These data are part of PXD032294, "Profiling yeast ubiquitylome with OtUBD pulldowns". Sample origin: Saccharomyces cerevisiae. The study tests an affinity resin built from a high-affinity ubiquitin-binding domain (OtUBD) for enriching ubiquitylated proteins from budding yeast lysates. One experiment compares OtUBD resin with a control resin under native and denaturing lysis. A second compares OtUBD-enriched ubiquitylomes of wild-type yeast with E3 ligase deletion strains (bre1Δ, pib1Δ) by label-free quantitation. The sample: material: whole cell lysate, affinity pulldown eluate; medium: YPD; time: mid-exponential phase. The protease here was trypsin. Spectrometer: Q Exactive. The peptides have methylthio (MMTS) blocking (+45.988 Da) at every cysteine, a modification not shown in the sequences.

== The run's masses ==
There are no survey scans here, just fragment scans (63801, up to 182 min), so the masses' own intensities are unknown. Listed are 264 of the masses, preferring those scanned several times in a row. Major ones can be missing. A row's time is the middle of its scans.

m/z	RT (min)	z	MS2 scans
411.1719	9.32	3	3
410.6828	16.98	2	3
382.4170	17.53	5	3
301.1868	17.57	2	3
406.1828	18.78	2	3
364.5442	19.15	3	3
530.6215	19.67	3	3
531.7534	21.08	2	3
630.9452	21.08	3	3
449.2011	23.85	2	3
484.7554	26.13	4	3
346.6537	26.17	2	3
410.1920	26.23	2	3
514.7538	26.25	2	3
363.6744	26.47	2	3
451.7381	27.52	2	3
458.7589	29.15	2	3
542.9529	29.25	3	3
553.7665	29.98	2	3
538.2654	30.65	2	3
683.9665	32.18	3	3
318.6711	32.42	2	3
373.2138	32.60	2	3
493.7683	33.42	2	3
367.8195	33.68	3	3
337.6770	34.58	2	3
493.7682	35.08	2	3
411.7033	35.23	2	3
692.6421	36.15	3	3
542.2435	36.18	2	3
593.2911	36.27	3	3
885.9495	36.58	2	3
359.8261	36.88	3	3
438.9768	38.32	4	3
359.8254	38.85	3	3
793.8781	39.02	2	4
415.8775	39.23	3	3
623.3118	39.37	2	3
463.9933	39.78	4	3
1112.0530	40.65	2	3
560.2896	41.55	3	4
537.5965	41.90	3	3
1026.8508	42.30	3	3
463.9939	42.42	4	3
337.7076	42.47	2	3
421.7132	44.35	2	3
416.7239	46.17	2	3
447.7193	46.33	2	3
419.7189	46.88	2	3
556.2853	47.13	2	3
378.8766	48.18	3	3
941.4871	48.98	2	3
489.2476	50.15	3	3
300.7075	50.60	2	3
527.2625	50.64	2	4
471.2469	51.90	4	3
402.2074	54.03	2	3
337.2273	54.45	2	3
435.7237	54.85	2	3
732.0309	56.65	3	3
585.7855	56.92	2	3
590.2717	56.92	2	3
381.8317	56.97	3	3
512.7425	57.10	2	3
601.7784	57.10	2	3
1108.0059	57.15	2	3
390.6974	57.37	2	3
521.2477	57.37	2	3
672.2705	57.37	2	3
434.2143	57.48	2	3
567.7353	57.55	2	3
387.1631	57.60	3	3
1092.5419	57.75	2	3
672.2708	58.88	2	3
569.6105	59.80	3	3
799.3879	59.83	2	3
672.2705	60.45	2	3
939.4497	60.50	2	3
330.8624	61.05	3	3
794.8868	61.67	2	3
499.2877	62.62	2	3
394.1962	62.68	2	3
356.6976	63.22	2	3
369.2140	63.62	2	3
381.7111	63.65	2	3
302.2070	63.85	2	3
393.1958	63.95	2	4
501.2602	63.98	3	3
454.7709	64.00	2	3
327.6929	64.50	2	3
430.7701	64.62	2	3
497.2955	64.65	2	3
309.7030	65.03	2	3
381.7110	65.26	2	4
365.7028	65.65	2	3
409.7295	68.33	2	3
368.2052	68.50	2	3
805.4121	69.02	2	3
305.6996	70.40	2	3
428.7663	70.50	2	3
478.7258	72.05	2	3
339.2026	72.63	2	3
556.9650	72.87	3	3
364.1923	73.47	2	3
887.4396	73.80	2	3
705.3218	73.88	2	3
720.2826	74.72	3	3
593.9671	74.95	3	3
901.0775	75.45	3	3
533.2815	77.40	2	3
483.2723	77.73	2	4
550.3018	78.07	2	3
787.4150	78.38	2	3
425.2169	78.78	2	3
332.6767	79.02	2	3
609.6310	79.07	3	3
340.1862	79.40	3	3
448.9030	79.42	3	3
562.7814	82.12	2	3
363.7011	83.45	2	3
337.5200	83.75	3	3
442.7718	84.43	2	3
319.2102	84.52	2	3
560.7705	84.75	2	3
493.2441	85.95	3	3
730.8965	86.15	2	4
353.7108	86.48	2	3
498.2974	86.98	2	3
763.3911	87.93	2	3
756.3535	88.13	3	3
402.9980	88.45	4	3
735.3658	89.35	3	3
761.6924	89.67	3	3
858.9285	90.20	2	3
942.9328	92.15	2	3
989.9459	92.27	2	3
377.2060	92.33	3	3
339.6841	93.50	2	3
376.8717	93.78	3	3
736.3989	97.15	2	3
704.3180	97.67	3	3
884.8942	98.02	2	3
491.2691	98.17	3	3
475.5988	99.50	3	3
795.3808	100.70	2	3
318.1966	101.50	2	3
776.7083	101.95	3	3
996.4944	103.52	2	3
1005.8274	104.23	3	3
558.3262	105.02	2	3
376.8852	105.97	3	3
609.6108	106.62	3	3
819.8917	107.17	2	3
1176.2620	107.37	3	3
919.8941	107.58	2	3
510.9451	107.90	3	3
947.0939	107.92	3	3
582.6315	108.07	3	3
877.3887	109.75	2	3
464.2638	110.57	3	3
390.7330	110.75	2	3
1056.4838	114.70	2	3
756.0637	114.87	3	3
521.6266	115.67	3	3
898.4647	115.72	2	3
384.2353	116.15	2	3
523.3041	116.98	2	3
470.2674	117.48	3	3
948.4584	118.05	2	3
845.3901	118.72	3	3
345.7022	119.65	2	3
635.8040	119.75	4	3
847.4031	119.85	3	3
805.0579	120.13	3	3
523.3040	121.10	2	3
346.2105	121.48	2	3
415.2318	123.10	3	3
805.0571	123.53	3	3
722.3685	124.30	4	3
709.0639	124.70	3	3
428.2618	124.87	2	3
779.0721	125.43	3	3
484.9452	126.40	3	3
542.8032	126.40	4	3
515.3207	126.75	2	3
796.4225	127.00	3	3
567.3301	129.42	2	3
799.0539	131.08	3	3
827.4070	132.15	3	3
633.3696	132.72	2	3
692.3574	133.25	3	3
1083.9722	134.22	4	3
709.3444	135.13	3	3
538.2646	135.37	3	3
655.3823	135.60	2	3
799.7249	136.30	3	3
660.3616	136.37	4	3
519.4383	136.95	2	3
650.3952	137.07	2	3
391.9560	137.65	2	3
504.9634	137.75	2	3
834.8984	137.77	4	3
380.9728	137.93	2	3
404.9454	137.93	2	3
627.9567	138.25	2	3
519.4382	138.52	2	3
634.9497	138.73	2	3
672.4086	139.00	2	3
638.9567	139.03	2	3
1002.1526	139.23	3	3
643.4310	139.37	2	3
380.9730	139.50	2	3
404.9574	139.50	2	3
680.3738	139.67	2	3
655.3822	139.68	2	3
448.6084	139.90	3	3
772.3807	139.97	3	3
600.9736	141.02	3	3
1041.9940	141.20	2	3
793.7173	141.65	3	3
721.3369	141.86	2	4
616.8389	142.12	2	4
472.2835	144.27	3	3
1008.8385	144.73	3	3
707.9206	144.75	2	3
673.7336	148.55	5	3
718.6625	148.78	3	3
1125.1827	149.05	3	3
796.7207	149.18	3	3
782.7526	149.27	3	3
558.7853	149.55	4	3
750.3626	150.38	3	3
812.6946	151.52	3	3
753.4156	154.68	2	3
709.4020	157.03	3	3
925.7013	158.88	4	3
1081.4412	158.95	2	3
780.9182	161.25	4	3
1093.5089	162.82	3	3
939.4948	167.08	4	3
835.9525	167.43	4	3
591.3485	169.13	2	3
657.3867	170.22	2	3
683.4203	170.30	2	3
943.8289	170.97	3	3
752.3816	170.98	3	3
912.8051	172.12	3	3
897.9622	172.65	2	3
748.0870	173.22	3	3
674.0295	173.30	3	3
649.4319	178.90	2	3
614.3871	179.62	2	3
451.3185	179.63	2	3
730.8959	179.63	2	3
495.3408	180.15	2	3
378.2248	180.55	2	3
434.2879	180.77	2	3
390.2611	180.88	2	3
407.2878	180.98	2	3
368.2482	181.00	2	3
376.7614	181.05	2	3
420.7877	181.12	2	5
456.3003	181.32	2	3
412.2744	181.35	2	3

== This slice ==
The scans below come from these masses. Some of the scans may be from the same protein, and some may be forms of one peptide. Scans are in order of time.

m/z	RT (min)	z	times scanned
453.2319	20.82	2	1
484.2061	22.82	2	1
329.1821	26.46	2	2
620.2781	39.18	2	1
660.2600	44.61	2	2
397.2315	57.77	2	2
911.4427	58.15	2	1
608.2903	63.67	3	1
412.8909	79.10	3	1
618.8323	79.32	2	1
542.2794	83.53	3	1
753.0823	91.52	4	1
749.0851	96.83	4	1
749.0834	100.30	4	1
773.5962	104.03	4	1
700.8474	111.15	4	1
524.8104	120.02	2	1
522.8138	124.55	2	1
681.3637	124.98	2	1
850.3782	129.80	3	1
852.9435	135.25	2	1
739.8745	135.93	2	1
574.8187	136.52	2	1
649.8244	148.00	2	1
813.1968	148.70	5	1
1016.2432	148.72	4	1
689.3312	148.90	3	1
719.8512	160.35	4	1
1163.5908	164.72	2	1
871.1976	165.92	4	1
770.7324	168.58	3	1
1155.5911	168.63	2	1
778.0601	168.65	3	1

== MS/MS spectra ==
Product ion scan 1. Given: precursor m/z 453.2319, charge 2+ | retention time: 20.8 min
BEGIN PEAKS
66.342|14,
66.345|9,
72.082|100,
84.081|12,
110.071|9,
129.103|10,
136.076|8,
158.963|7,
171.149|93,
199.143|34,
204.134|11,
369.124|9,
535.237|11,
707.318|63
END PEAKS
Peak labels:
204.13 → y2
535.24 → y5
707.32 → y7
199.14 → b2
129.10 → y1-H2O
171.15 → a2
72.08 → immonium V
84.08 → immonium K-NH3
Interpretation: VVTASEDGK
Conf.: 90%
Competing matches: none in contention
Protein: Periodic tryptophan protein 2 (PWP2, P25635)

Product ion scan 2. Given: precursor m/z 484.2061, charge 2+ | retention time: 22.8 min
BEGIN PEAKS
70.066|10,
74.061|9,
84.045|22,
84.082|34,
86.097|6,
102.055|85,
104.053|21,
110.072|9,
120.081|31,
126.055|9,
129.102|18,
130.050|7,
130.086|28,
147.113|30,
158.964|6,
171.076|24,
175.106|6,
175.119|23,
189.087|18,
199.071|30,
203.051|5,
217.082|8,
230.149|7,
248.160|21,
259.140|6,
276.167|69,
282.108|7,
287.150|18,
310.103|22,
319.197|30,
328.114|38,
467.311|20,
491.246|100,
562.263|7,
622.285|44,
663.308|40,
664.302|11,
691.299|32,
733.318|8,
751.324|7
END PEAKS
Peak labels:
147.11 → y1
248.16 → y2
319.20 → y3
491.25 → y5
622.29 → y6
751.32 → y7
217.08 → b2
129.10 → y1-H2O
130.09 → y1-NH3
230.15 → y2-H2O
733.32 → y7-H2O
199.07 → b2-H2O
328.11 → b3-H2O
102.06 → a1
189.09 → a2
74.06 → immonium T
84.05 → immonium E-H2O
84.08 → immonium K-NH3
104.05 → immonium M
Interpretation: ESEMGDATK
Conf.: 99%
Competing matches: none in contention
Protein: Uridine permease (FUI1, P38196)

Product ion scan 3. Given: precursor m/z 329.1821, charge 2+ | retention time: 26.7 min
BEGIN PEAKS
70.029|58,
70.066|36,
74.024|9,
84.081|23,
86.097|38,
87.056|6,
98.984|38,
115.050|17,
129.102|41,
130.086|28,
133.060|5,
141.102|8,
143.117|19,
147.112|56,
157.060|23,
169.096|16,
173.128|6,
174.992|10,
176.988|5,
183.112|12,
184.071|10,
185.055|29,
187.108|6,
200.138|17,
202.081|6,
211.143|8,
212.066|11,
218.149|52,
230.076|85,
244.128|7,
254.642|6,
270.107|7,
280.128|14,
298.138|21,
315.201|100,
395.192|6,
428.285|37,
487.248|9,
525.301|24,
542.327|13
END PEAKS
Peak labels:
147.11 → y1
218.15 → y2
487.25 → y5
244.13 → y5++
129.10 → y1-H2O
130.09 → y1-NH3
200.14 → y2-H2O
143.12 → a2
270.11 → int(PGD)
70.07 → immonium P
84.08 → immonium K-NH3
86.10 → immonium L/I
Interpretation: GIPGDAK
Conf.: 85%
Competing matches: none in contention
Protein: Uridine permease (FUI1, P38196)

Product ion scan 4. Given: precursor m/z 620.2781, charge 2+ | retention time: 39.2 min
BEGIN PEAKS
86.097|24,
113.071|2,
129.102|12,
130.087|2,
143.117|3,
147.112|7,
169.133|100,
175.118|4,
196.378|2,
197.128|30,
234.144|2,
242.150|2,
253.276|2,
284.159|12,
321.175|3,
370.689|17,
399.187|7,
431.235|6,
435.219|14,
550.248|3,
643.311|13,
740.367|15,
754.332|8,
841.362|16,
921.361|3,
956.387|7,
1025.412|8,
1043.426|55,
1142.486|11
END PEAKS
Peak labels:
147.11 → y1
234.14 → y2
321.18 → y3
435.22 → y4
550.25 → y5
754.33 → y7
841.36 → y8
956.39 → y9
1043.43 → y10
1142.49 → y11
197.13 → b2
284.16 → b3
399.19 → b4
129.10 → y1-H2O
130.09 → y1-NH3
1025.41 → y10-H2O
169.13 → a2
Interpretation: PVSDSGFDNSSK
Conf.: 99%
Competing matches: none in contention
Protein: Uridine permease (FUI1, P38196)

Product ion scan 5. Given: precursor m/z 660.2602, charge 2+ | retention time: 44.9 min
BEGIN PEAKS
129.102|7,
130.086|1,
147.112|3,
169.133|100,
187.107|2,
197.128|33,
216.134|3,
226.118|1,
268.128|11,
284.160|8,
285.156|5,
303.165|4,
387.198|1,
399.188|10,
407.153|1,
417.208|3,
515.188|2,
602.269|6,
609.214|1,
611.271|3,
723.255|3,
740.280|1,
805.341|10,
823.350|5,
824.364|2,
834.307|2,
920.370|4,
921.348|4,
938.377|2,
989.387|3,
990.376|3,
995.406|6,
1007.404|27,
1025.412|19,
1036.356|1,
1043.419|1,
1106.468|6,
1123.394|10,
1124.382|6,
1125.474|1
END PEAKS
Relative to scan 4, this peptide measures about 79.96 Da heavier. Recurring here: scan 4's b2, b3, b4 and y1. Shifted by that mass: that scan's y4 to 515.19, y7 to 834.31, y9 to 1036.36, y10 to 1123.39.
Peak labels:
147.11 → y1
515.19 → y4
834.31 → y7
921.35 → y8
1036.36 → y9
1123.39 → y10
197.13 → b2
284.16 → b3
399.19 → b4
805.34 → b8
129.10 → y1-H2O
130.09 → y1-NH3
216.13 → y2-H3PO4
303.17 → y3-H3PO4
417.21 → y4-H3PO4
823.35 → y8-H3PO4
938.38 → y9-H3PO4
1025.41 → y10-H3PO4
989.39 → b10-NH3
169.13 → a2
611.27 → precursor-H3PO4++
187.11 → int(VS)
Interpretation: PVSDSGFDNSS(+79.97)K
Conf.: 65%
Competing matches: PVSDSGFDNS(+79.97)SK (prob. 30%)
These differ only in where the modification sits.
Protein: Uridine permease (FUI1, P38196)

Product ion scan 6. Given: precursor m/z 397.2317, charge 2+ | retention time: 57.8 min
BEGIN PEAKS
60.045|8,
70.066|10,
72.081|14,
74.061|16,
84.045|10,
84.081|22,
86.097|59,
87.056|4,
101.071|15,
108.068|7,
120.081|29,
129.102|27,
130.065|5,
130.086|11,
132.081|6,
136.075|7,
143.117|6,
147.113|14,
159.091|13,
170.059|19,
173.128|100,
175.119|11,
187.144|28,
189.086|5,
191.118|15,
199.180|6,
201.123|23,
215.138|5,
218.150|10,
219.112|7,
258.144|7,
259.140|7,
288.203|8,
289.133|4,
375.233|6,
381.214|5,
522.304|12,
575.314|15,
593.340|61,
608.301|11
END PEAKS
Peak labels:
175.12 → y1
375.23 → y3
522.30 → y4
593.34 → y5
201.12 → b2
259.14 → y2-NH3
74.06 → a1
173.13 → a2
191.12 → int(AF-CO)
219.11 → int(AF)
72.08 → immonium V
120.08 → immonium F
Interpretation: TVAFVTR
Conf.: 95%
Competing matches: none in contention
Protein: Arrestin-related trafficking adapter 10 (ART10, P18634)

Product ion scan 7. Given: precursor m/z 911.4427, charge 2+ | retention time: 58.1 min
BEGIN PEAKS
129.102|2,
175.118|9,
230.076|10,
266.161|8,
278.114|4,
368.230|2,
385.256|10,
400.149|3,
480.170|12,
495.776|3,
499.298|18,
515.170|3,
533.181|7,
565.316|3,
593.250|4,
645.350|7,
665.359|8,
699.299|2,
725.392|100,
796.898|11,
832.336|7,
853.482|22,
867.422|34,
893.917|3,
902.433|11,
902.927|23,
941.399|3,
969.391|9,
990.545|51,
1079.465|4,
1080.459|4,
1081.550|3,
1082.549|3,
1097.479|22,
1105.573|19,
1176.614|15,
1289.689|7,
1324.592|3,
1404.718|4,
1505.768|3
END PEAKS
Peak labels:
175.12 → y1
385.26 → y3
499.30 → y4
725.39 → y6
853.48 → y7
990.55 → y8
495.78 → y8++
1105.57 → y9
1176.61 → y10
1289.69 → y11
645.35 → y11++
1404.72 → y12
1505.77 → y13
796.90 → y14++
230.08 → b2
533.18 → b5
832.34 → b8
969.39 → b9
1097.48 → b10
368.23 → y3-NH3
400.15 → b4-H2O
515.17 → b5-H2O
699.30 → b7-H2O
1079.47 → b10-H2O
1080.46 → b10-NH3
941.40 → a9
902.43 → precursor-H2O++
902.93 → precursor-NH3++
266.16 → int(HK)
Interpretation: NDSTDLADHKPENPIR
Conf.: 99%
Competing matches: none in contention
Protein: Uridine permease (FUI1, P38196)

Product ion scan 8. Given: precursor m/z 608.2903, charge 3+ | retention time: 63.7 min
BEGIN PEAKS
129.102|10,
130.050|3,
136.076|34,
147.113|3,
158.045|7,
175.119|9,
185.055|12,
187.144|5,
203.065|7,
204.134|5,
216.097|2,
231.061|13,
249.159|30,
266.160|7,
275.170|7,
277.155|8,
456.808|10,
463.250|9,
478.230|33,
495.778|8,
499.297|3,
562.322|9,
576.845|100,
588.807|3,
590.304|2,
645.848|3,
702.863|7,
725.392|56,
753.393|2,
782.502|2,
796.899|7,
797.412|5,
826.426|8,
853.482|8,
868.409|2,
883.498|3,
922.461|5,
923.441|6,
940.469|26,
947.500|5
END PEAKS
Relative to scan 7, the neutral mass is about 0.98 Da heavier. Recurring here: scan 7's y1, y4, y6, y7, y8++ and y14++. Shifted by that mass: that scan's b2 to 231.06.
Peak labels:
175.12 → y1
499.30 → y4
725.39 → y6
853.48 → y7
495.78 → y8++
588.81 → y10++
702.86 → y12++
753.39 → y13++
796.90 → y14++
231.06 → b2
203.07 → a2
Interpretation: N(+0.98)DSTDLADHKPENPIR
Conf.: 95%
Competing matches: none in contention
Protein: Uridine permease (FUI1, P38196)

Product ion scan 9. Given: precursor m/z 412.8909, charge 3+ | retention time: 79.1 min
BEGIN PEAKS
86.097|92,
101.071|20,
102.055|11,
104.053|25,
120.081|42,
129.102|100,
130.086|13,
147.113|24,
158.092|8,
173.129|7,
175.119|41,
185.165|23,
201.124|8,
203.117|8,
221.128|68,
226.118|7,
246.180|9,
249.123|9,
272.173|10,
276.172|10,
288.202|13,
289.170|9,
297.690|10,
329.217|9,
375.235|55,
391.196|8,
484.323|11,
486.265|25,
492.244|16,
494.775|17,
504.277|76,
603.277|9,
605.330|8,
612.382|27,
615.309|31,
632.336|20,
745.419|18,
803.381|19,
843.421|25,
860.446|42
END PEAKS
Peak labels:
175.12 → y1
288.20 → y2
375.24 → y3
504.28 → y4
632.34 → y5
745.42 → y6
860.45 → y7
494.78 → y8++
249.12 → b2
492.24 → b4
605.33 → b5
158.09 → y1-NH3
486.27 → y4-H2O
615.31 → y5-NH3
843.42 → y7-NH3
221.13 → a2
173.13 → int(SL-CO)
201.12 → int(SL)
276.17 → int(FK)
391.20 → int(FKD)
86.10 → immonium L/I
101.07 → immonium Q
102.06 → immonium E
120.08 → immonium F
Interpretation: TFKDLQESLR
Conf.: 99%
Competing matches: none in contention
Protein: Uridine permease (FUI1, P38196)

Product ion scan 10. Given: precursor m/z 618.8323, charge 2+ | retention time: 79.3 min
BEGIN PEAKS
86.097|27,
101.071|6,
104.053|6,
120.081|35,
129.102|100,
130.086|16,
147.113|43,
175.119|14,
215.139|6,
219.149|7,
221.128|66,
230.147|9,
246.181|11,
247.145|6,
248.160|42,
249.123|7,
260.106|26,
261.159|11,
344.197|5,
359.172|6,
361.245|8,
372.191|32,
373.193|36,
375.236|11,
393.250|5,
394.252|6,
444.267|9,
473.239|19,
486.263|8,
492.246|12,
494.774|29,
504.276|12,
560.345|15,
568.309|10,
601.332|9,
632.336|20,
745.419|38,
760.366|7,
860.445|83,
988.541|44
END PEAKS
The same neutral mass as scan 9, in a different charge state and at about the same time. Shared peaks include scan 9's b4, y1, y3, y4, y5, y6, y7 and y8++.
Peak labels:
175.12 → y1
375.24 → y3
504.28 → y4
632.34 → y5
745.42 → y6
860.45 → y7
988.54 → y8
494.77 → y8++
568.31 → y9++
249.12 → b2
492.25 → b4
486.26 → y4-H2O
221.13 → a2
86.10 → immonium L/I
101.07 → immonium Q
120.08 → immonium F
Interpretation: TFKDLQESLR
Conf.: 99%
Competing matches: none in contention
Protein: Uridine permease (FUI1, P38196)

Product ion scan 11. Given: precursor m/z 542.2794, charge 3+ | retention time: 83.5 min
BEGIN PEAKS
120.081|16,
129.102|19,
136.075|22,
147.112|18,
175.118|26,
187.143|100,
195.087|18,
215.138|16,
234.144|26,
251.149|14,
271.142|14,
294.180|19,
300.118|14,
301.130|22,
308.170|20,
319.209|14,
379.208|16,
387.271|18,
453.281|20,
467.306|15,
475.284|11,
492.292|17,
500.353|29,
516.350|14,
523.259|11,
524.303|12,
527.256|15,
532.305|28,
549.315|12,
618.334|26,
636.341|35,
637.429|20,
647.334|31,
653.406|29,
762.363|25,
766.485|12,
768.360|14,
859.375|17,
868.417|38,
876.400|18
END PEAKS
Peak labels:
147.11 → y1
234.14 → y2
475.28 → y5
532.31 → y6
647.33 → y7
762.36 → y8
876.40 → y9
195.09 → b2
308.17 → b3
379.21 → b4
492.29 → b5
549.32 → b6
636.34 → b7
129.10 → y1-H2O
859.38 → y9-NH3
618.33 → b7-H2O
Interpretation: GHLALGSLNDN(+0.98)GGAISK
Conf.: 99%
Competing matches: none in contention
Protein: Uridine permease (FUI1, P38196)

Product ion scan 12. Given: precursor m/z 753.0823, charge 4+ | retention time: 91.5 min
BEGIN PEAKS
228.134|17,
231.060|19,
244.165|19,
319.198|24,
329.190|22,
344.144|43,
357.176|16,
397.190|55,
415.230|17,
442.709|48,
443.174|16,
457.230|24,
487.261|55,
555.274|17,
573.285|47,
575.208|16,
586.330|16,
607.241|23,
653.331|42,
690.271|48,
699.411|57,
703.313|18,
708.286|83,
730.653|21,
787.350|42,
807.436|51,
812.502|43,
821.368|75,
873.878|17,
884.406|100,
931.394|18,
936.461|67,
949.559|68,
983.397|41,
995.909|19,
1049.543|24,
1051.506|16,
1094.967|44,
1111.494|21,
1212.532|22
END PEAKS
Peak labels:
319.20 → y3
983.40 → y9
1111.49 → y10
1212.53 → y11
873.88 → y15++
931.39 → y16++
995.91 → y17++
1094.97 → y19++
607.24 → b5
708.29 → b6
821.37 → b7
690.27 → b6-H2O
443.17 → int(PTED)
Interpretation: TM(+15.99)KDDTIPTEDYEEITKESEM(+15.99)GDATK
Conf.: 90%
Competing matches: none in contention
Protein: Uridine permease (FUI1, P38196)

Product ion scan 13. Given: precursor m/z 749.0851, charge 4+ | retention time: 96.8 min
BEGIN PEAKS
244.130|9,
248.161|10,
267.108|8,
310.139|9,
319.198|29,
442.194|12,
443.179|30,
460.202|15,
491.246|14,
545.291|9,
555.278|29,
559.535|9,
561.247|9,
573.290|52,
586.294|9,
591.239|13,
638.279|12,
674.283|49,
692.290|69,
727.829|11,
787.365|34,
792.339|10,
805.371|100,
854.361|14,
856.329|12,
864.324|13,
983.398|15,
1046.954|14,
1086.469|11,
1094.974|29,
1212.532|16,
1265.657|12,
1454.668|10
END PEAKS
Relative to scan 12, the neutral mass is about 15.99 Da lighter. The peaks in common include scan 12's y3, y9, y11 and y19++. Moved by the same mass: that scan's b5 to 591.24, b6 to 692.29, b7 to 805.37.
Peak labels:
248.16 → y2
319.20 → y3
491.25 → y5
638.28 → y6
854.36 → y8
983.40 → y9
1212.53 → y11
1454.67 → y13
727.83 → y13++
1094.97 → y19++
591.24 → b5
692.29 → b6
805.37 → b7
1086.47 → y19-NH3++
674.28 → b6-H2O
787.37 → b7-H2O
244.13 → int(KD)
443.18 → int(PTED)
460.20 → int(KDDT)
Interpretation: TMKDDTIPTEDYEEITKESEM(+15.99)GDATK
Conf.: 90%
Competing matches: none in contention
Protein: Uridine permease (FUI1, P38196)

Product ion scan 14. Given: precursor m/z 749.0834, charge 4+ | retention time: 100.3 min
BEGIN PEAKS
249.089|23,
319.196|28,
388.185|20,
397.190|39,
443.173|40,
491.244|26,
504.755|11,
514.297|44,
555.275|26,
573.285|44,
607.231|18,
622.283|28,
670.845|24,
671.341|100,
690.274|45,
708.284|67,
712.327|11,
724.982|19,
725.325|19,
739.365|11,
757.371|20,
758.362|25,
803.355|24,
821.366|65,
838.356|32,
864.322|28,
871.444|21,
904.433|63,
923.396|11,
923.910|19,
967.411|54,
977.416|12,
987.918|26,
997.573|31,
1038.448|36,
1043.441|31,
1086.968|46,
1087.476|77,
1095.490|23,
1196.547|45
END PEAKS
Relative to scan 12, the neutral mass is about 16.00 Da lighter. The peaks in common include that scan's b5, b6, b7 and y3. Shifted by that mass, divided by the ion's charge: scan 12's y9 to 967.41, y10 to 1095.49, y11 to 1196.55, y16++ to 923.40, y17++ to 987.92.
Peak labels:
319.20 → y3
491.24 → y5
622.28 → y6
838.36 → y8
967.41 → y9
1095.49 → y10
1196.55 → y11
923.40 → y16++
987.92 → y17++
1038.45 → y18++
1086.97 → y19++
724.98 → y19+++
249.09 → b2
607.23 → b5
708.28 → b6
821.37 → b7
690.27 → b6-H2O
757.37 → b7-CH4SO
803.36 → b7-H2O
443.17 → int(PTED)
1087.48 → y19++ iso1
Interpretation: TM(+15.99)KDDTIPTEDYEEITKESEMGDATK
Conf.: 99%
Competing matches: none in contention
Protein: Uridine permease (FUI1, P38196)

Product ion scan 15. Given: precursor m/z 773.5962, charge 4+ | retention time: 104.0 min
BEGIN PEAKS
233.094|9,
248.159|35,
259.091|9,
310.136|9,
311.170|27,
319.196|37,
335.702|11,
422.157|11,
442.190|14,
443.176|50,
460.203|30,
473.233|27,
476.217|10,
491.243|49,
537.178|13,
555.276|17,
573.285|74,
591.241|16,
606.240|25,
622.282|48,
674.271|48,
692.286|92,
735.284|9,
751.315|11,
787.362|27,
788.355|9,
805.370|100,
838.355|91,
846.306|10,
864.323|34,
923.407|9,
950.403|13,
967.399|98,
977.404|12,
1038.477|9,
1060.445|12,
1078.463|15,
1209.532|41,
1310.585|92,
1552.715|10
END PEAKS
Relative to scan 13, this peptide measures about 98.04 Da heavier. The peaks in common include that scan's b5, b6, b7, y2, y3 and y5. Moved by the same mass: that scan's y11 to 1310.59, y13 to 1552.72.
Peak labels:
248.16 → y2
319.20 → y3
491.24 → y5
622.28 → y6
838.36 → y8
967.40 → y9
1209.53 → y10
1310.59 → y11
1552.72 → y13
233.09 → b2
476.22 → b4
591.24 → b5
692.29 → b6
805.37 → b7
473.23 → y5-H2O
674.27 → b6-H2O
787.36 → b7-H2O
259.09 → int(EE)
422.16 → int(YEE)
443.18 → int(PTED)
460.20 → int(KDDT)
537.18 → int(EDYE)
606.24 → int(PTEDY)
735.28 → int(PTEDYE)
Interpretation: TMKDDTIPTEDYEEITK(+114.04)ESEMGDATK
Conf.: 90%
Competing matches: none in contention
Protein: Uridine permease (FUI1, P38196)

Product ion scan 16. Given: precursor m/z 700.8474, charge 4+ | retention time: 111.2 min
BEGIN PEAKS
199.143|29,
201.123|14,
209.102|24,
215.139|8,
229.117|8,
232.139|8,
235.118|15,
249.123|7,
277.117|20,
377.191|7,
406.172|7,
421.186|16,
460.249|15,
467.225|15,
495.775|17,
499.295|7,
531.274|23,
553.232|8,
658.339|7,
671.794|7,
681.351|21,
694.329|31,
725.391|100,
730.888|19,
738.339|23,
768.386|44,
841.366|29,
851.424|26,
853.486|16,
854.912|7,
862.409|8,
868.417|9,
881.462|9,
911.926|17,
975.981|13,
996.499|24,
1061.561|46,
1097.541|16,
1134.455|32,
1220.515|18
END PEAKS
Against scan 8, this peptide measures about 977.51 Da heavier. Shared peaks include scan 8's y4, y6, y7 and y8++.
Peak labels:
499.30 → y4
725.39 → y6
853.49 → y7
495.78 → y8++
911.93 → y16++
975.98 → y17++
199.14 → b2
Interpretation: VVEFFEVKN(+0.98)DSTDLADHKPENPIR
Conf.: 50%
Competing matches: none in contention
Protein: Uridine permease (FUI1, P38196), if the peptide is right

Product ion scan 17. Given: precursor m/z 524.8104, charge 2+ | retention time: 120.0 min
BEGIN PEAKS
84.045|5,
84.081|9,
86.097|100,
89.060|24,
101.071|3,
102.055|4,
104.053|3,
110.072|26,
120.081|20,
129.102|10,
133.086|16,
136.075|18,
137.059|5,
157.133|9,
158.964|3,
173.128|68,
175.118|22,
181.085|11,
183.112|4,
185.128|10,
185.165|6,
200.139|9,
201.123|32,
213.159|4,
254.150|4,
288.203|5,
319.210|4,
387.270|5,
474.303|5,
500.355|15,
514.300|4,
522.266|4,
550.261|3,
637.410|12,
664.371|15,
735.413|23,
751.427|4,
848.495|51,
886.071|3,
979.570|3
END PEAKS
Peak labels:
175.12 → y1
288.20 → y2
387.27 → y3
474.30 → y4
664.37 → y5
735.41 → y6
848.50 → y7
201.12 → b2
183.11 → b2-H2O
173.13 → a2
157.13 → int(LA-CO)
185.13 → int(LA)
185.17 → int(VL-CO)
213.16 → int(VL)
86.10 → immonium L/I
Interpretation: TVLAW(+3.99)SVIR
Conf.: 90%
Competing matches: none in contention
Protein: Uridine permease (FUI1, P38196)

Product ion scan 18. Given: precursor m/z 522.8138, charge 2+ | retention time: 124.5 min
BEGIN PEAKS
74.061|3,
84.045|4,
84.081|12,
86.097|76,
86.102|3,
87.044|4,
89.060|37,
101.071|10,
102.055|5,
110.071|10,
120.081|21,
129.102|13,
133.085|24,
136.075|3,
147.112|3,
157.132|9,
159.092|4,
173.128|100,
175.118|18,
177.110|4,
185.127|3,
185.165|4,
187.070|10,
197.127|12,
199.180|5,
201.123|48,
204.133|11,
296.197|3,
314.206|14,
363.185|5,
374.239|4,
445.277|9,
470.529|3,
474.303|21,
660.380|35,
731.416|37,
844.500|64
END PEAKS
Compared with scan 17, the neutral mass is about 3.99 Da lighter. The peaks in common include scan 17's b2, y1 and y4. Shifted by that mass: that scan's y5 to 660.38, y6 to 731.42, y7 to 844.50.
Peak labels:
175.12 → y1
474.30 → y4
660.38 → y5
731.42 → y6
844.50 → y7
201.12 → b2
314.21 → b3
296.20 → b3-H2O
74.06 → a1
173.13 → a2
157.13 → int(LA-CO)
185.13 → int(LA)
86.10 → immonium L/I
159.09 → immonium W
Interpretation: TVLAWSVIR
Conf.: 99%
Competing matches: none in contention
Protein: Uridine permease (FUI1, P38196)

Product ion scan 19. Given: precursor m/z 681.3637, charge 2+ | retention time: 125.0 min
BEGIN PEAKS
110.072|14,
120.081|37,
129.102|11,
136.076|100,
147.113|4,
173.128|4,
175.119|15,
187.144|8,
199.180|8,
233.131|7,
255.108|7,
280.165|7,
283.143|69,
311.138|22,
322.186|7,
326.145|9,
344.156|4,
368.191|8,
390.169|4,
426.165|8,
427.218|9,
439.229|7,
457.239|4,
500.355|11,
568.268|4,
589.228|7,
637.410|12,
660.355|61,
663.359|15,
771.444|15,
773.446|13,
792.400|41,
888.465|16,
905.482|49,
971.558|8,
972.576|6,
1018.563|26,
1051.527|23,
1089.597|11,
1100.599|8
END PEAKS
Peak labels:
175.12 → y1
322.19 → y2
663.36 → y5
792.40 → y6
905.48 → y7
1018.56 → y8
1089.60 → y9
344.16 → b5
457.24 → b6
888.47 → y7-NH3
255.11 → b4-H2O
326.15 → b5-H2O
439.23 → b6-H2O
120.08 → immonium F
Interpretation: GGASALIENNLFR
Conf.: 99%
Competing matches: none in contention
Protein: Nucleoporin NUP192 (NUP192, P47054)

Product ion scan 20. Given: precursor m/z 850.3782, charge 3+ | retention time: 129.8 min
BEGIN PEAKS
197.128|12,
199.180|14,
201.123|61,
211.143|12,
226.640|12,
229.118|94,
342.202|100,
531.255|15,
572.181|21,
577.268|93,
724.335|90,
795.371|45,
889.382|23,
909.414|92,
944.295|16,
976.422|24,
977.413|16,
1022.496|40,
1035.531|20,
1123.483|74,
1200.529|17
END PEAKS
Peak labels:
577.27 → y5
724.34 → y6
795.37 → y7
909.41 → y8
1022.50 → y9
229.12 → b2
342.20 → b3
201.12 → a2
572.18 → int(PDEDD)
Interpretation: DLIIEPDEDDNEELNAFSNNSR
Conf.: 90%
Competing matches: none in contention
Protein: Arrestin-related trafficking adapter 10 (ART10, P18634)

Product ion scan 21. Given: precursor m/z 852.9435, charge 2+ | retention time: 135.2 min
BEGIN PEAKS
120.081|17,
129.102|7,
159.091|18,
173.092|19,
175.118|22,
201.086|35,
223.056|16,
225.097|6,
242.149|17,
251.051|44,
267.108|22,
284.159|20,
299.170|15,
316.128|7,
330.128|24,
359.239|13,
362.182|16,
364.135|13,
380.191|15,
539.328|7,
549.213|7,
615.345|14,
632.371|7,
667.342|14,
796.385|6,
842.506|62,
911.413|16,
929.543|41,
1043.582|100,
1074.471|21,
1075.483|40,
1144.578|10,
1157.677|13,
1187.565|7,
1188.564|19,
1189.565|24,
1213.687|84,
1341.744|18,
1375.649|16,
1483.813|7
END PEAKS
Peak labels:
175.12 → y1
359.24 → y3
632.37 → y6
842.51 → y8
929.54 → y9
1043.58 → y10
1213.69 → y12
1341.74 → y13
251.05 → b2
364.14 → b3
549.21 → b5
615.35 → y6-NH3
223.06 → a2
242.15 → int(IQ)
299.17 → int(IQG)
Interpretation: TCIQGINSPLSSVALR
Conf.: 99%
Competing matches: none in contention
Protein: Nucleoporin NUP192 (NUP192, P47054)

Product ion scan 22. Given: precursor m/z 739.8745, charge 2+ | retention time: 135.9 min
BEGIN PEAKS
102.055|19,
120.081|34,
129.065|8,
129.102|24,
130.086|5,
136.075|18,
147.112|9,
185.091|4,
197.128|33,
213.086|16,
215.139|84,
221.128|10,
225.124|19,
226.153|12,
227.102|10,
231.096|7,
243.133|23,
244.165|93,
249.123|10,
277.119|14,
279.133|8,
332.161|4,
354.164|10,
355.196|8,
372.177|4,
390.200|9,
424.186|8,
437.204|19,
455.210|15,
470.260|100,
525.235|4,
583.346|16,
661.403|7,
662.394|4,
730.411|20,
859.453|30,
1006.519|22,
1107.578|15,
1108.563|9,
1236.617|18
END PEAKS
Peak labels:
147.11 → y1
244.17 → y2
470.26 → y4
583.35 → y5
730.41 → y6
859.45 → y7
1006.52 → y8
1107.58 → y9
1236.62 → y10
243.13 → b2
372.18 → b3
129.10 → y1-H2O
130.09 → y1-NH3
226.15 → y2-H2O
355.20 → y3-H2O
225.12 → b2-H2O
354.16 → b3-H2O
455.21 → b4-H2O
102.06 → a1
215.14 → a2
213.09 → int(ET-H2O)
221.13 → int(TF-CO)
227.10 → int(PE)
231.10 → int(ET)
249.12 → int(TF)
277.12 → int(FE)
390.20 → int(EFI)
424.19 → int(FEF)
525.24 → int(TFEF)
120.08 → immonium F
Interpretation: EIETFEFIPEPK
Conf.: 99%
Competing matches: none in contention
Protein: Arrestin-related trafficking adapter 10 (ART10, P18634)

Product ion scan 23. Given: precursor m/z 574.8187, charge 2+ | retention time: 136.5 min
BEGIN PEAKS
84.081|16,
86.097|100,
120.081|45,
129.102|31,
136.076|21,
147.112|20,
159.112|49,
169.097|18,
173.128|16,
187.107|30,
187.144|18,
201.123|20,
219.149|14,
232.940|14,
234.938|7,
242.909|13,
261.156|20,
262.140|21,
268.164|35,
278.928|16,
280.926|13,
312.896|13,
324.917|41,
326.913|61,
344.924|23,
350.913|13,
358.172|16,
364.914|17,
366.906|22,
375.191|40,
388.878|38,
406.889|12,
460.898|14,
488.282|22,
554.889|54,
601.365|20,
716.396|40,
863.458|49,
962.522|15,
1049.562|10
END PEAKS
Peak labels:
147.11 → y1
261.16 → y2
488.28 → y4
601.37 → y5
716.40 → y6
863.46 → y7
962.52 → y8
1049.56 → y9
187.11 → b2
129.10 → y1-H2O
358.17 → y3-NH3
169.10 → b2-H2O
268.16 → b3-H2O
159.11 → a2
84.08 → immonium K-NH3
86.10 → immonium L/I
120.08 → immonium F
Interpretation: VSVFDLINNK
Conf.: 99%
Competing matches: none in contention
Protein: Periodic tryptophan protein 2 (PWP2, P25635)

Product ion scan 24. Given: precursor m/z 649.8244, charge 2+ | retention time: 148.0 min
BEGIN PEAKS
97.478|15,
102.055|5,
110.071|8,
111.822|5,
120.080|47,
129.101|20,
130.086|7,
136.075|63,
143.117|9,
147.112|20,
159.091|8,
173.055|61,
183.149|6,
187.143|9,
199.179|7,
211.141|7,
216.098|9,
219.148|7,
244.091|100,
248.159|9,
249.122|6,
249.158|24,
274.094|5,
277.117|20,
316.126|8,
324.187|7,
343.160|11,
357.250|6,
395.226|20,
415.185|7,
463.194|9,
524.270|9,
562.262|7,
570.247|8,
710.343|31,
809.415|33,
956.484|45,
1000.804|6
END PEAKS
Peak labels:
147.11 → y1
248.16 → y2
395.23 → y3
524.27 → y4
710.34 → y5
809.42 → y6
956.48 → y7
173.06 → b2
244.09 → b3
343.16 → b4
129.10 → y1-H2O
130.09 → y1-NH3
216.10 → a3
249.12 → int(FT)
277.12 → int(EF)
316.13 → int(WE)
463.19 → int(WEF)
562.26 → int(FVWE)
102.06 → immonium E
120.08 → immonium F
159.09 → immonium W
Interpretation: DGAVFVWEFTK
Conf.: 99%
Competing matches: none in contention
Protein: Periodic tryptophan protein 2 (PWP2, P25635)

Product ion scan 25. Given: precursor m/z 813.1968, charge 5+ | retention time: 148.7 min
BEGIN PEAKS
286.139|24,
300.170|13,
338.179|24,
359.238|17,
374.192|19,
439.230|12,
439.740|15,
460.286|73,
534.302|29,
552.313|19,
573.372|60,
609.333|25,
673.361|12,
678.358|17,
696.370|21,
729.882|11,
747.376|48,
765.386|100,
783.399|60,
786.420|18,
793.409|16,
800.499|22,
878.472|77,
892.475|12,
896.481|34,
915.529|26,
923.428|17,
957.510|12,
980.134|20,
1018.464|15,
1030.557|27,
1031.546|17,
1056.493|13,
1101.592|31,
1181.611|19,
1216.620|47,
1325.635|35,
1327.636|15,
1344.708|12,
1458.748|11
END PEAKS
Peak labels:
359.24 → y3
460.29 → y4
573.37 → y5
800.50 → y7
915.53 → y8
1030.56 → y9
1101.59 → y10
1216.62 → y11
1344.71 → y12
1458.75 → y13
729.88 → y13++
786.42 → y14++
765.39 → y20+++
923.43 → y24+++
980.13 → y26+++
1018.46 → y27+++
1325.64 → y36+++
338.18 → b3
439.23 → b4
552.31 → b5
609.33 → b6
696.37 → b7
783.40 → b8
896.48 → b9
1181.61 → b12
534.30 → b5-H2O
678.36 → b7-H2O
878.47 → b9-H2O
439.74 → b9-H2O++
286.14 → int(LDG)
Interpretation: SHITLGSSILDGLDDEDDEHNQVLNKDADDNLITAIR
Conf.: 99%
Competing matches: none in contention
Protein: Protein OPY2 (OPY2, Q06810)

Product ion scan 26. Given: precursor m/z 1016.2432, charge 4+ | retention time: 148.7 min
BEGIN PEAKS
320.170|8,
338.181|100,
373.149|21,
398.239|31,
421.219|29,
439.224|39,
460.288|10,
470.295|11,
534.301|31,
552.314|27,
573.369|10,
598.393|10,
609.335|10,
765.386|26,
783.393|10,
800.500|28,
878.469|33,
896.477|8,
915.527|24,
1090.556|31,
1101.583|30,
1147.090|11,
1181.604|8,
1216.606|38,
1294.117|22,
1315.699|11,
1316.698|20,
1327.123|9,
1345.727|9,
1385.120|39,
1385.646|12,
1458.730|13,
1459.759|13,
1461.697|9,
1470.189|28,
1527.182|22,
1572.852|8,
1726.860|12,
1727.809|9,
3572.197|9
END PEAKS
The same neutral mass as scan 25, at another charge and at about the same time. Recurring here: scan 25's y4, y5, y7, y8, y10, y11, y13 and y20+++.
Peak labels:
460.29 → y4
573.37 → y5
800.50 → y7
915.53 → y8
1101.58 → y10
1216.61 → y11
1458.73 → y13
765.39 → y20+++
1327.12 → y23++
1527.18 → y27++
338.18 → b3
439.22 → b4
552.31 → b5
609.34 → b6
783.39 → b8
896.48 → b9
1181.60 → b12
320.17 → b3-H2O
421.22 → b4-H2O
534.30 → b5-H2O
878.47 → b9-H2O
1294.12 → b24-NH3++
Interpretation: SHITLGSSILDGLDDEDDEHNQVLNKDADDNLITAIR
Conf.: 90%
Competing matches: none in contention
Protein: Protein OPY2 (OPY2, Q06810)

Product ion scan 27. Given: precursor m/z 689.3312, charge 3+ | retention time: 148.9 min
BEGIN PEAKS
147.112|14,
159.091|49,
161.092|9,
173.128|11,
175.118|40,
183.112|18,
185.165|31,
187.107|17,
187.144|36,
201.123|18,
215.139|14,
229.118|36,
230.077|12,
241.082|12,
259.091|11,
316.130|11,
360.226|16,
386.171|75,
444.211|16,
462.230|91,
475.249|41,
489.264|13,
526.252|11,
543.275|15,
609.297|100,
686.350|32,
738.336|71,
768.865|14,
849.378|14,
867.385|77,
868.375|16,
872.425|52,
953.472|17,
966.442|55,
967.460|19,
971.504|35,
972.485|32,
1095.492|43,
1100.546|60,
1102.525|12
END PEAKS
Peak labels:
175.12 → y1
462.23 → y4
609.30 → y5
738.34 → y6
867.39 → y7
966.44 → y8
1095.49 → y9
686.35 → b5
872.43 → b6
971.50 → b7
1100.55 → b8
849.38 → y7-H2O
953.47 → b7-H2O
201.12 → int(VE-CO)
229.12 → int(VE)
241.08 → int(EE-H2O)
259.09 → int(EE)
316.13 → int(EW)
159.09 → immonium W
Interpretation: KWLEEWVEVEEFGTER
Conf.: 99%
Competing matches: none in contention
Protein: Uridine permease (FUI1, P38196)

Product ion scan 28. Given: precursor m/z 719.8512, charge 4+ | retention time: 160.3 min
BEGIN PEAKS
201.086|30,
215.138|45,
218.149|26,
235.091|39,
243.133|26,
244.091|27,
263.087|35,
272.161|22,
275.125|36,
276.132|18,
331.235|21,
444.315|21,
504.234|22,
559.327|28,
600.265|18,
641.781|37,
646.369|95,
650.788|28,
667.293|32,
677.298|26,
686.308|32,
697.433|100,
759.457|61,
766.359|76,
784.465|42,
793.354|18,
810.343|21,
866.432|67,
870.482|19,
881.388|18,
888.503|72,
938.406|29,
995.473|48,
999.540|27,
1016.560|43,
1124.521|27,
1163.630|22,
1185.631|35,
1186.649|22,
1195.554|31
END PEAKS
Peak labels:
218.15 → y2
331.24 → y3
444.32 → y4
646.37 → y6
759.46 → y7
888.50 → y8
1016.56 → y9
1163.63 → y10
275.13 → b2
504.23 → b4
667.29 → b5
766.36 → b6
881.39 → b7
938.41 → b8
600.27 → b10++
650.79 → b11++
686.31 → b12++
793.35 → b14++
870.48 → y8-H2O
999.54 → y9-NH3
641.78 → b11-H2O++
677.30 → b12-H2O++
215.14 → int(EL-CO)
243.13 → int(EL)
244.09 → int(DQ)
272.16 → int(TAV)
276.13 → int(QF)
Interpretation: HHQTYVN(+0.98)GFNTAVDQFQELSDLLAK
Conf.: 98%
Competing matches: none in contention
Protein: Superoxide dismutase [Mn], mitochondrial (SOD2, P00447)

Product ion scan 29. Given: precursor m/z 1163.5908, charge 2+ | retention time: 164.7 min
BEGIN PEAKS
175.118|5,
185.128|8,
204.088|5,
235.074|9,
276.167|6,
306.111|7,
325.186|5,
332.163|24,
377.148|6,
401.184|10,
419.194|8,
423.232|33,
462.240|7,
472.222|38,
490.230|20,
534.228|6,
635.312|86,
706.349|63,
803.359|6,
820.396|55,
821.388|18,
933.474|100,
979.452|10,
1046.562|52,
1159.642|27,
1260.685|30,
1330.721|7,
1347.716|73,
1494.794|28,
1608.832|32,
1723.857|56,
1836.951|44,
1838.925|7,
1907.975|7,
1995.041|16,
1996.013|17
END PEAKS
Peak labels:
175.12 → y1
276.17 → y2
423.23 → y3
635.31 → y5
706.35 → y6
820.40 → y7
933.47 → y8
1046.56 → y9
1159.64 → y10
1260.69 → y11
1347.72 → y12
1494.79 → y13
1608.83 → y14
1723.86 → y15
1836.95 → y16
1907.98 → y17
185.13 → b2
332.16 → b3
419.19 → b4
490.23 → b5
979.45 → b9
803.36 → y7-NH3
401.18 → b4-H2O
472.22 → b5-H2O
235.07 → int(M(+15.99)S)
306.11 → int(M(+15.99)SA)
Interpretation: AIM(+15.99)SALDNFSTLILNAPDFTR
Conf.: 99%
Competing matches: none in contention
Protein: Uridine permease (FUI1, P38196)

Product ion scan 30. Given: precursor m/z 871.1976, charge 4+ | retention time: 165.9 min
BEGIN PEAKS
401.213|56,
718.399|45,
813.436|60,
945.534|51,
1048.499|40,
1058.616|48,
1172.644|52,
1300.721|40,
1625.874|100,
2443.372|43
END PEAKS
Peak labels:
718.40 → y6
945.53 → y8
1058.62 → y9
1172.64 → y10
1300.72 → y11
1625.87 → y14
813.44 → y14++
Interpretation: SIESGEFDFDLFKEVLPDLQNLNLNTDKLK
Conf.: 60%
Competing matches: none in contention
Protein: Nucleoporin NUP192 (NUP192, P47054), if the peptide is right

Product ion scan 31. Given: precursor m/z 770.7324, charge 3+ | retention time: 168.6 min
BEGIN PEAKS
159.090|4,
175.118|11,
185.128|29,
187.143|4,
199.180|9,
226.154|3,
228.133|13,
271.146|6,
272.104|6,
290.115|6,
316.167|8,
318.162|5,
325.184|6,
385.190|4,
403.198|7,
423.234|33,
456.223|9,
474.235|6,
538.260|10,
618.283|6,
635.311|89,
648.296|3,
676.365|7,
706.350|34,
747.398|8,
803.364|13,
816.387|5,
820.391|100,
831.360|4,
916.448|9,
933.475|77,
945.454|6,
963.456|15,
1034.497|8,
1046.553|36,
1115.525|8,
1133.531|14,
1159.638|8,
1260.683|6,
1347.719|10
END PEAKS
Relative to scan 29, this peptide measures about 15.99 Da lighter. The peaks in common include scan 29's y5, y6, y7, y8, y9, y10, y11 and y12. Moved by the same mass: scan 29's b3 to 316.17, b4 to 403.20, b5 to 474.24, b9 to 963.46.
Peak labels:
175.12 → y1
423.23 → y3
538.26 → y4
635.31 → y5
318.16 → y5++
706.35 → y6
820.39 → y7
933.48 → y8
1046.55 → y9
1159.64 → y10
1260.68 → y11
1347.72 → y12
185.13 → b2
316.17 → b3
403.20 → b4
474.24 → b5
816.39 → b8
963.46 → b9
618.28 → y5-NH3
803.36 → y7-NH3
916.45 → y8-NH3
385.19 → b4-H2O
456.22 → b5-H2O
945.45 → b9-H2O
1133.53 → b11-H2O
228.13 → int(LN)
272.10 → int(MSA-H2O)
290.12 → int(MSA)
Interpretation: AIMSALDNFSTLILNAPDFTR
Conf.: 99%
Competing matches: none in contention
Protein: Uridine permease (FUI1, P38196)

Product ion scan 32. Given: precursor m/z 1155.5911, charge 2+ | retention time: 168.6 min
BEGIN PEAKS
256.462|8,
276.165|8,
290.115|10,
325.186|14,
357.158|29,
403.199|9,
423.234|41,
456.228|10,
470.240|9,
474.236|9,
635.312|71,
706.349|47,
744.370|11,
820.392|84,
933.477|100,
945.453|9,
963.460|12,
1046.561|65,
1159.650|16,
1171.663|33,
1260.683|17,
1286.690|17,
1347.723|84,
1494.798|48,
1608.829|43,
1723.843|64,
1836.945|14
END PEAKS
The same neutral mass as scan 31, at another charge and at about the same time. Recurring here: scan 31's y5, y6, y7, y8, y9, y10, y11 and y12.
Peak labels:
276.17 → y2
423.23 → y3
635.31 → y5
706.35 → y6
820.39 → y7
933.48 → y8
1046.56 → y9
1159.65 → y10
1260.68 → y11
1347.72 → y12
1494.80 → y13
1608.83 → y14
1723.84 → y15
1836.95 → y16
403.20 → b4
474.24 → b5
963.46 → b9
456.23 → b5-H2O
945.45 → b9-H2O
290.12 → int(MSA)
Interpretation: AIMSALDNFSTLILNAPDFTR
Conf.: 99%
Competing matches: none in contention
Protein: Uridine permease (FUI1, P38196)

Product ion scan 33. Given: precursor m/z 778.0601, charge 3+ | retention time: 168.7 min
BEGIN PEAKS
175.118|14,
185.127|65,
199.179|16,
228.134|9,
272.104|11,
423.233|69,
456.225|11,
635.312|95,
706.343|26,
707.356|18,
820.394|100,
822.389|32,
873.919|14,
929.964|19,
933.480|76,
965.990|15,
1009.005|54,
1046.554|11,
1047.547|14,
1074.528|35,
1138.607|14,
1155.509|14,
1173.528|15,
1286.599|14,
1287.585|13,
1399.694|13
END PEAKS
Compared with scan 31, this peptide measures about 21.98 Da heavier. The peaks in common include scan 31's b2, y1, y3, y5, y6, y7, y8 and y9.
Peak labels:
175.12 → y1
423.23 → y3
635.31 → y5
706.34 → y6
820.39 → y7
933.48 → y8
1046.55 → y9
929.96 → y16++
1009.01 → y18++
1074.53 → y19++
185.13 → b2
1173.53 → b11
1286.60 → b12
1399.69 → b13
456.23 → b5-H2O
1155.51 → b11-H2O
228.13 → int(LN)
Interpretation: AIMSALDNFSTLILNAPDFTR plus a sodium ion in place of a proton (+21.982 Da), site not determined
Conf.: 90%
Competing matches: none in contention
Protein: Uridine permease (FUI1, P38196)

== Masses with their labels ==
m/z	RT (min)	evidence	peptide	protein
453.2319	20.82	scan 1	VVTASEDGK	PWP2
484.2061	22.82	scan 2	ESEMGDATK	FUI1
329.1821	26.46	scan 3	GIPGDAK	FUI1
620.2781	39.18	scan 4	PVSDSGFDNSSK	FUI1
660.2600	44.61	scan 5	PVSDSGFDNSS(+79.97)K (site uncertain)	FUI1
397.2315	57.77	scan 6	TVAFVTR	ART10
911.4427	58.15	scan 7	NDSTDLADHKPENPIR	FUI1
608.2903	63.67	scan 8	N(+0.98)DSTDLADHKPENPIR	FUI1
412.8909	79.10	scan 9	TFKDLQESLR	FUI1
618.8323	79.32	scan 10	TFKDLQESLR	FUI1
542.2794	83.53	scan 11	GHLALGSLNDN(+0.98)GGAISK	FUI1
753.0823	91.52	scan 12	TM(+15.99)KDDTIPTEDYEEITKESEM(+15.99)GDATK	FUI1
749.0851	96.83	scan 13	TMKDDTIPTEDYEEITKESEM(+15.99)GDATK	FUI1
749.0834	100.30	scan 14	TM(+15.99)KDDTIPTEDYEEITKESEMGDATK	FUI1
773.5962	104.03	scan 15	TMKDDTIPTEDYEEITK(+114.04)ESEMGDATK	FUI1
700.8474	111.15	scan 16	VVEFFEVKN(+0.98)DSTDLADHKPENPIR (uncertain)	FUI1, if the peptide is right
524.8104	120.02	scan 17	TVLAW(+3.99)SVIR	FUI1
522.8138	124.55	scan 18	TVLAWSVIR	FUI1
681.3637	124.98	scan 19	GGASALIENNLFR	NUP192
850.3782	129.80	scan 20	DLIIEPDEDDNEELNAFSNNSR	ART10
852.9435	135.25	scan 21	TCIQGINSPLSSVALR	NUP192
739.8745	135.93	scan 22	EIETFEFIPEPK	ART10
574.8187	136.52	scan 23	VSVFDLINNK	PWP2
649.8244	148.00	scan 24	DGAVFVWEFTK	PWP2
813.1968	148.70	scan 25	SHITLGSSILDGLDDEDDEHNQVLNKDADDNLITAIR	OPY2
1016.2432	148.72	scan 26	SHITLGSSILDGLDDEDDEHNQVLNKDADDNLITAIR	OPY2
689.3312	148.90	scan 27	KWLEEWVEVEEFGTER	FUI1
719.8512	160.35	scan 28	HHQTYVN(+0.98)GFNTAVDQFQELSDLLAK	SOD2
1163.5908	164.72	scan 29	AIM(+15.99)SALDNFSTLILNAPDFTR	FUI1
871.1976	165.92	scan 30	SIESGEFDFDLFKEVLPDLQNLNLNTDKLK (uncertain)	NUP192, if the peptide is right
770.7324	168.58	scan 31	AIMSALDNFSTLILNAPDFTR	FUI1
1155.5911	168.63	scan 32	AIMSALDNFSTLILNAPDFTR	FUI1
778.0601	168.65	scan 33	AIMSALDNFSTLILNAPDFTR + a sodium ion in place of a proton (+21.982 Da) (site open)	FUI1

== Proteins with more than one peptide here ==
- Scans 1, 23 and 24: 3 peptides of Periodic tryptophan protein 2 (PWP2, P25635). These scans cover residues 37-46, 212-222 and 360-368 of its 923 residues.
- Scans 2, 3, 4, 5, 7, 8, 9, 10, 11, 12, 13, 14, 15, 17, 18, 27, 29, 31, 32 and 33: 10 peptides of Uridine permease (FUI1, P38196). These scans cover residues 2-39, 83-108, 309-355, 594-600 and 605-620 of its 639 residues. Scan 16 may belong here too.
- Scans 6, 20 and 22: 3 peptides of Arrestin-related trafficking adapter 10 (ART10, P18634). These scans cover residues 133-139 and 197-230 of its 518 residues.
- Scans 19 and 21: 2 peptides of Nucleoporin NUP192 (NUP192, P47054). These scans cover residues 1387-1402 and 1533-1545 of its 1683 residues. Scan 30 may belong here too.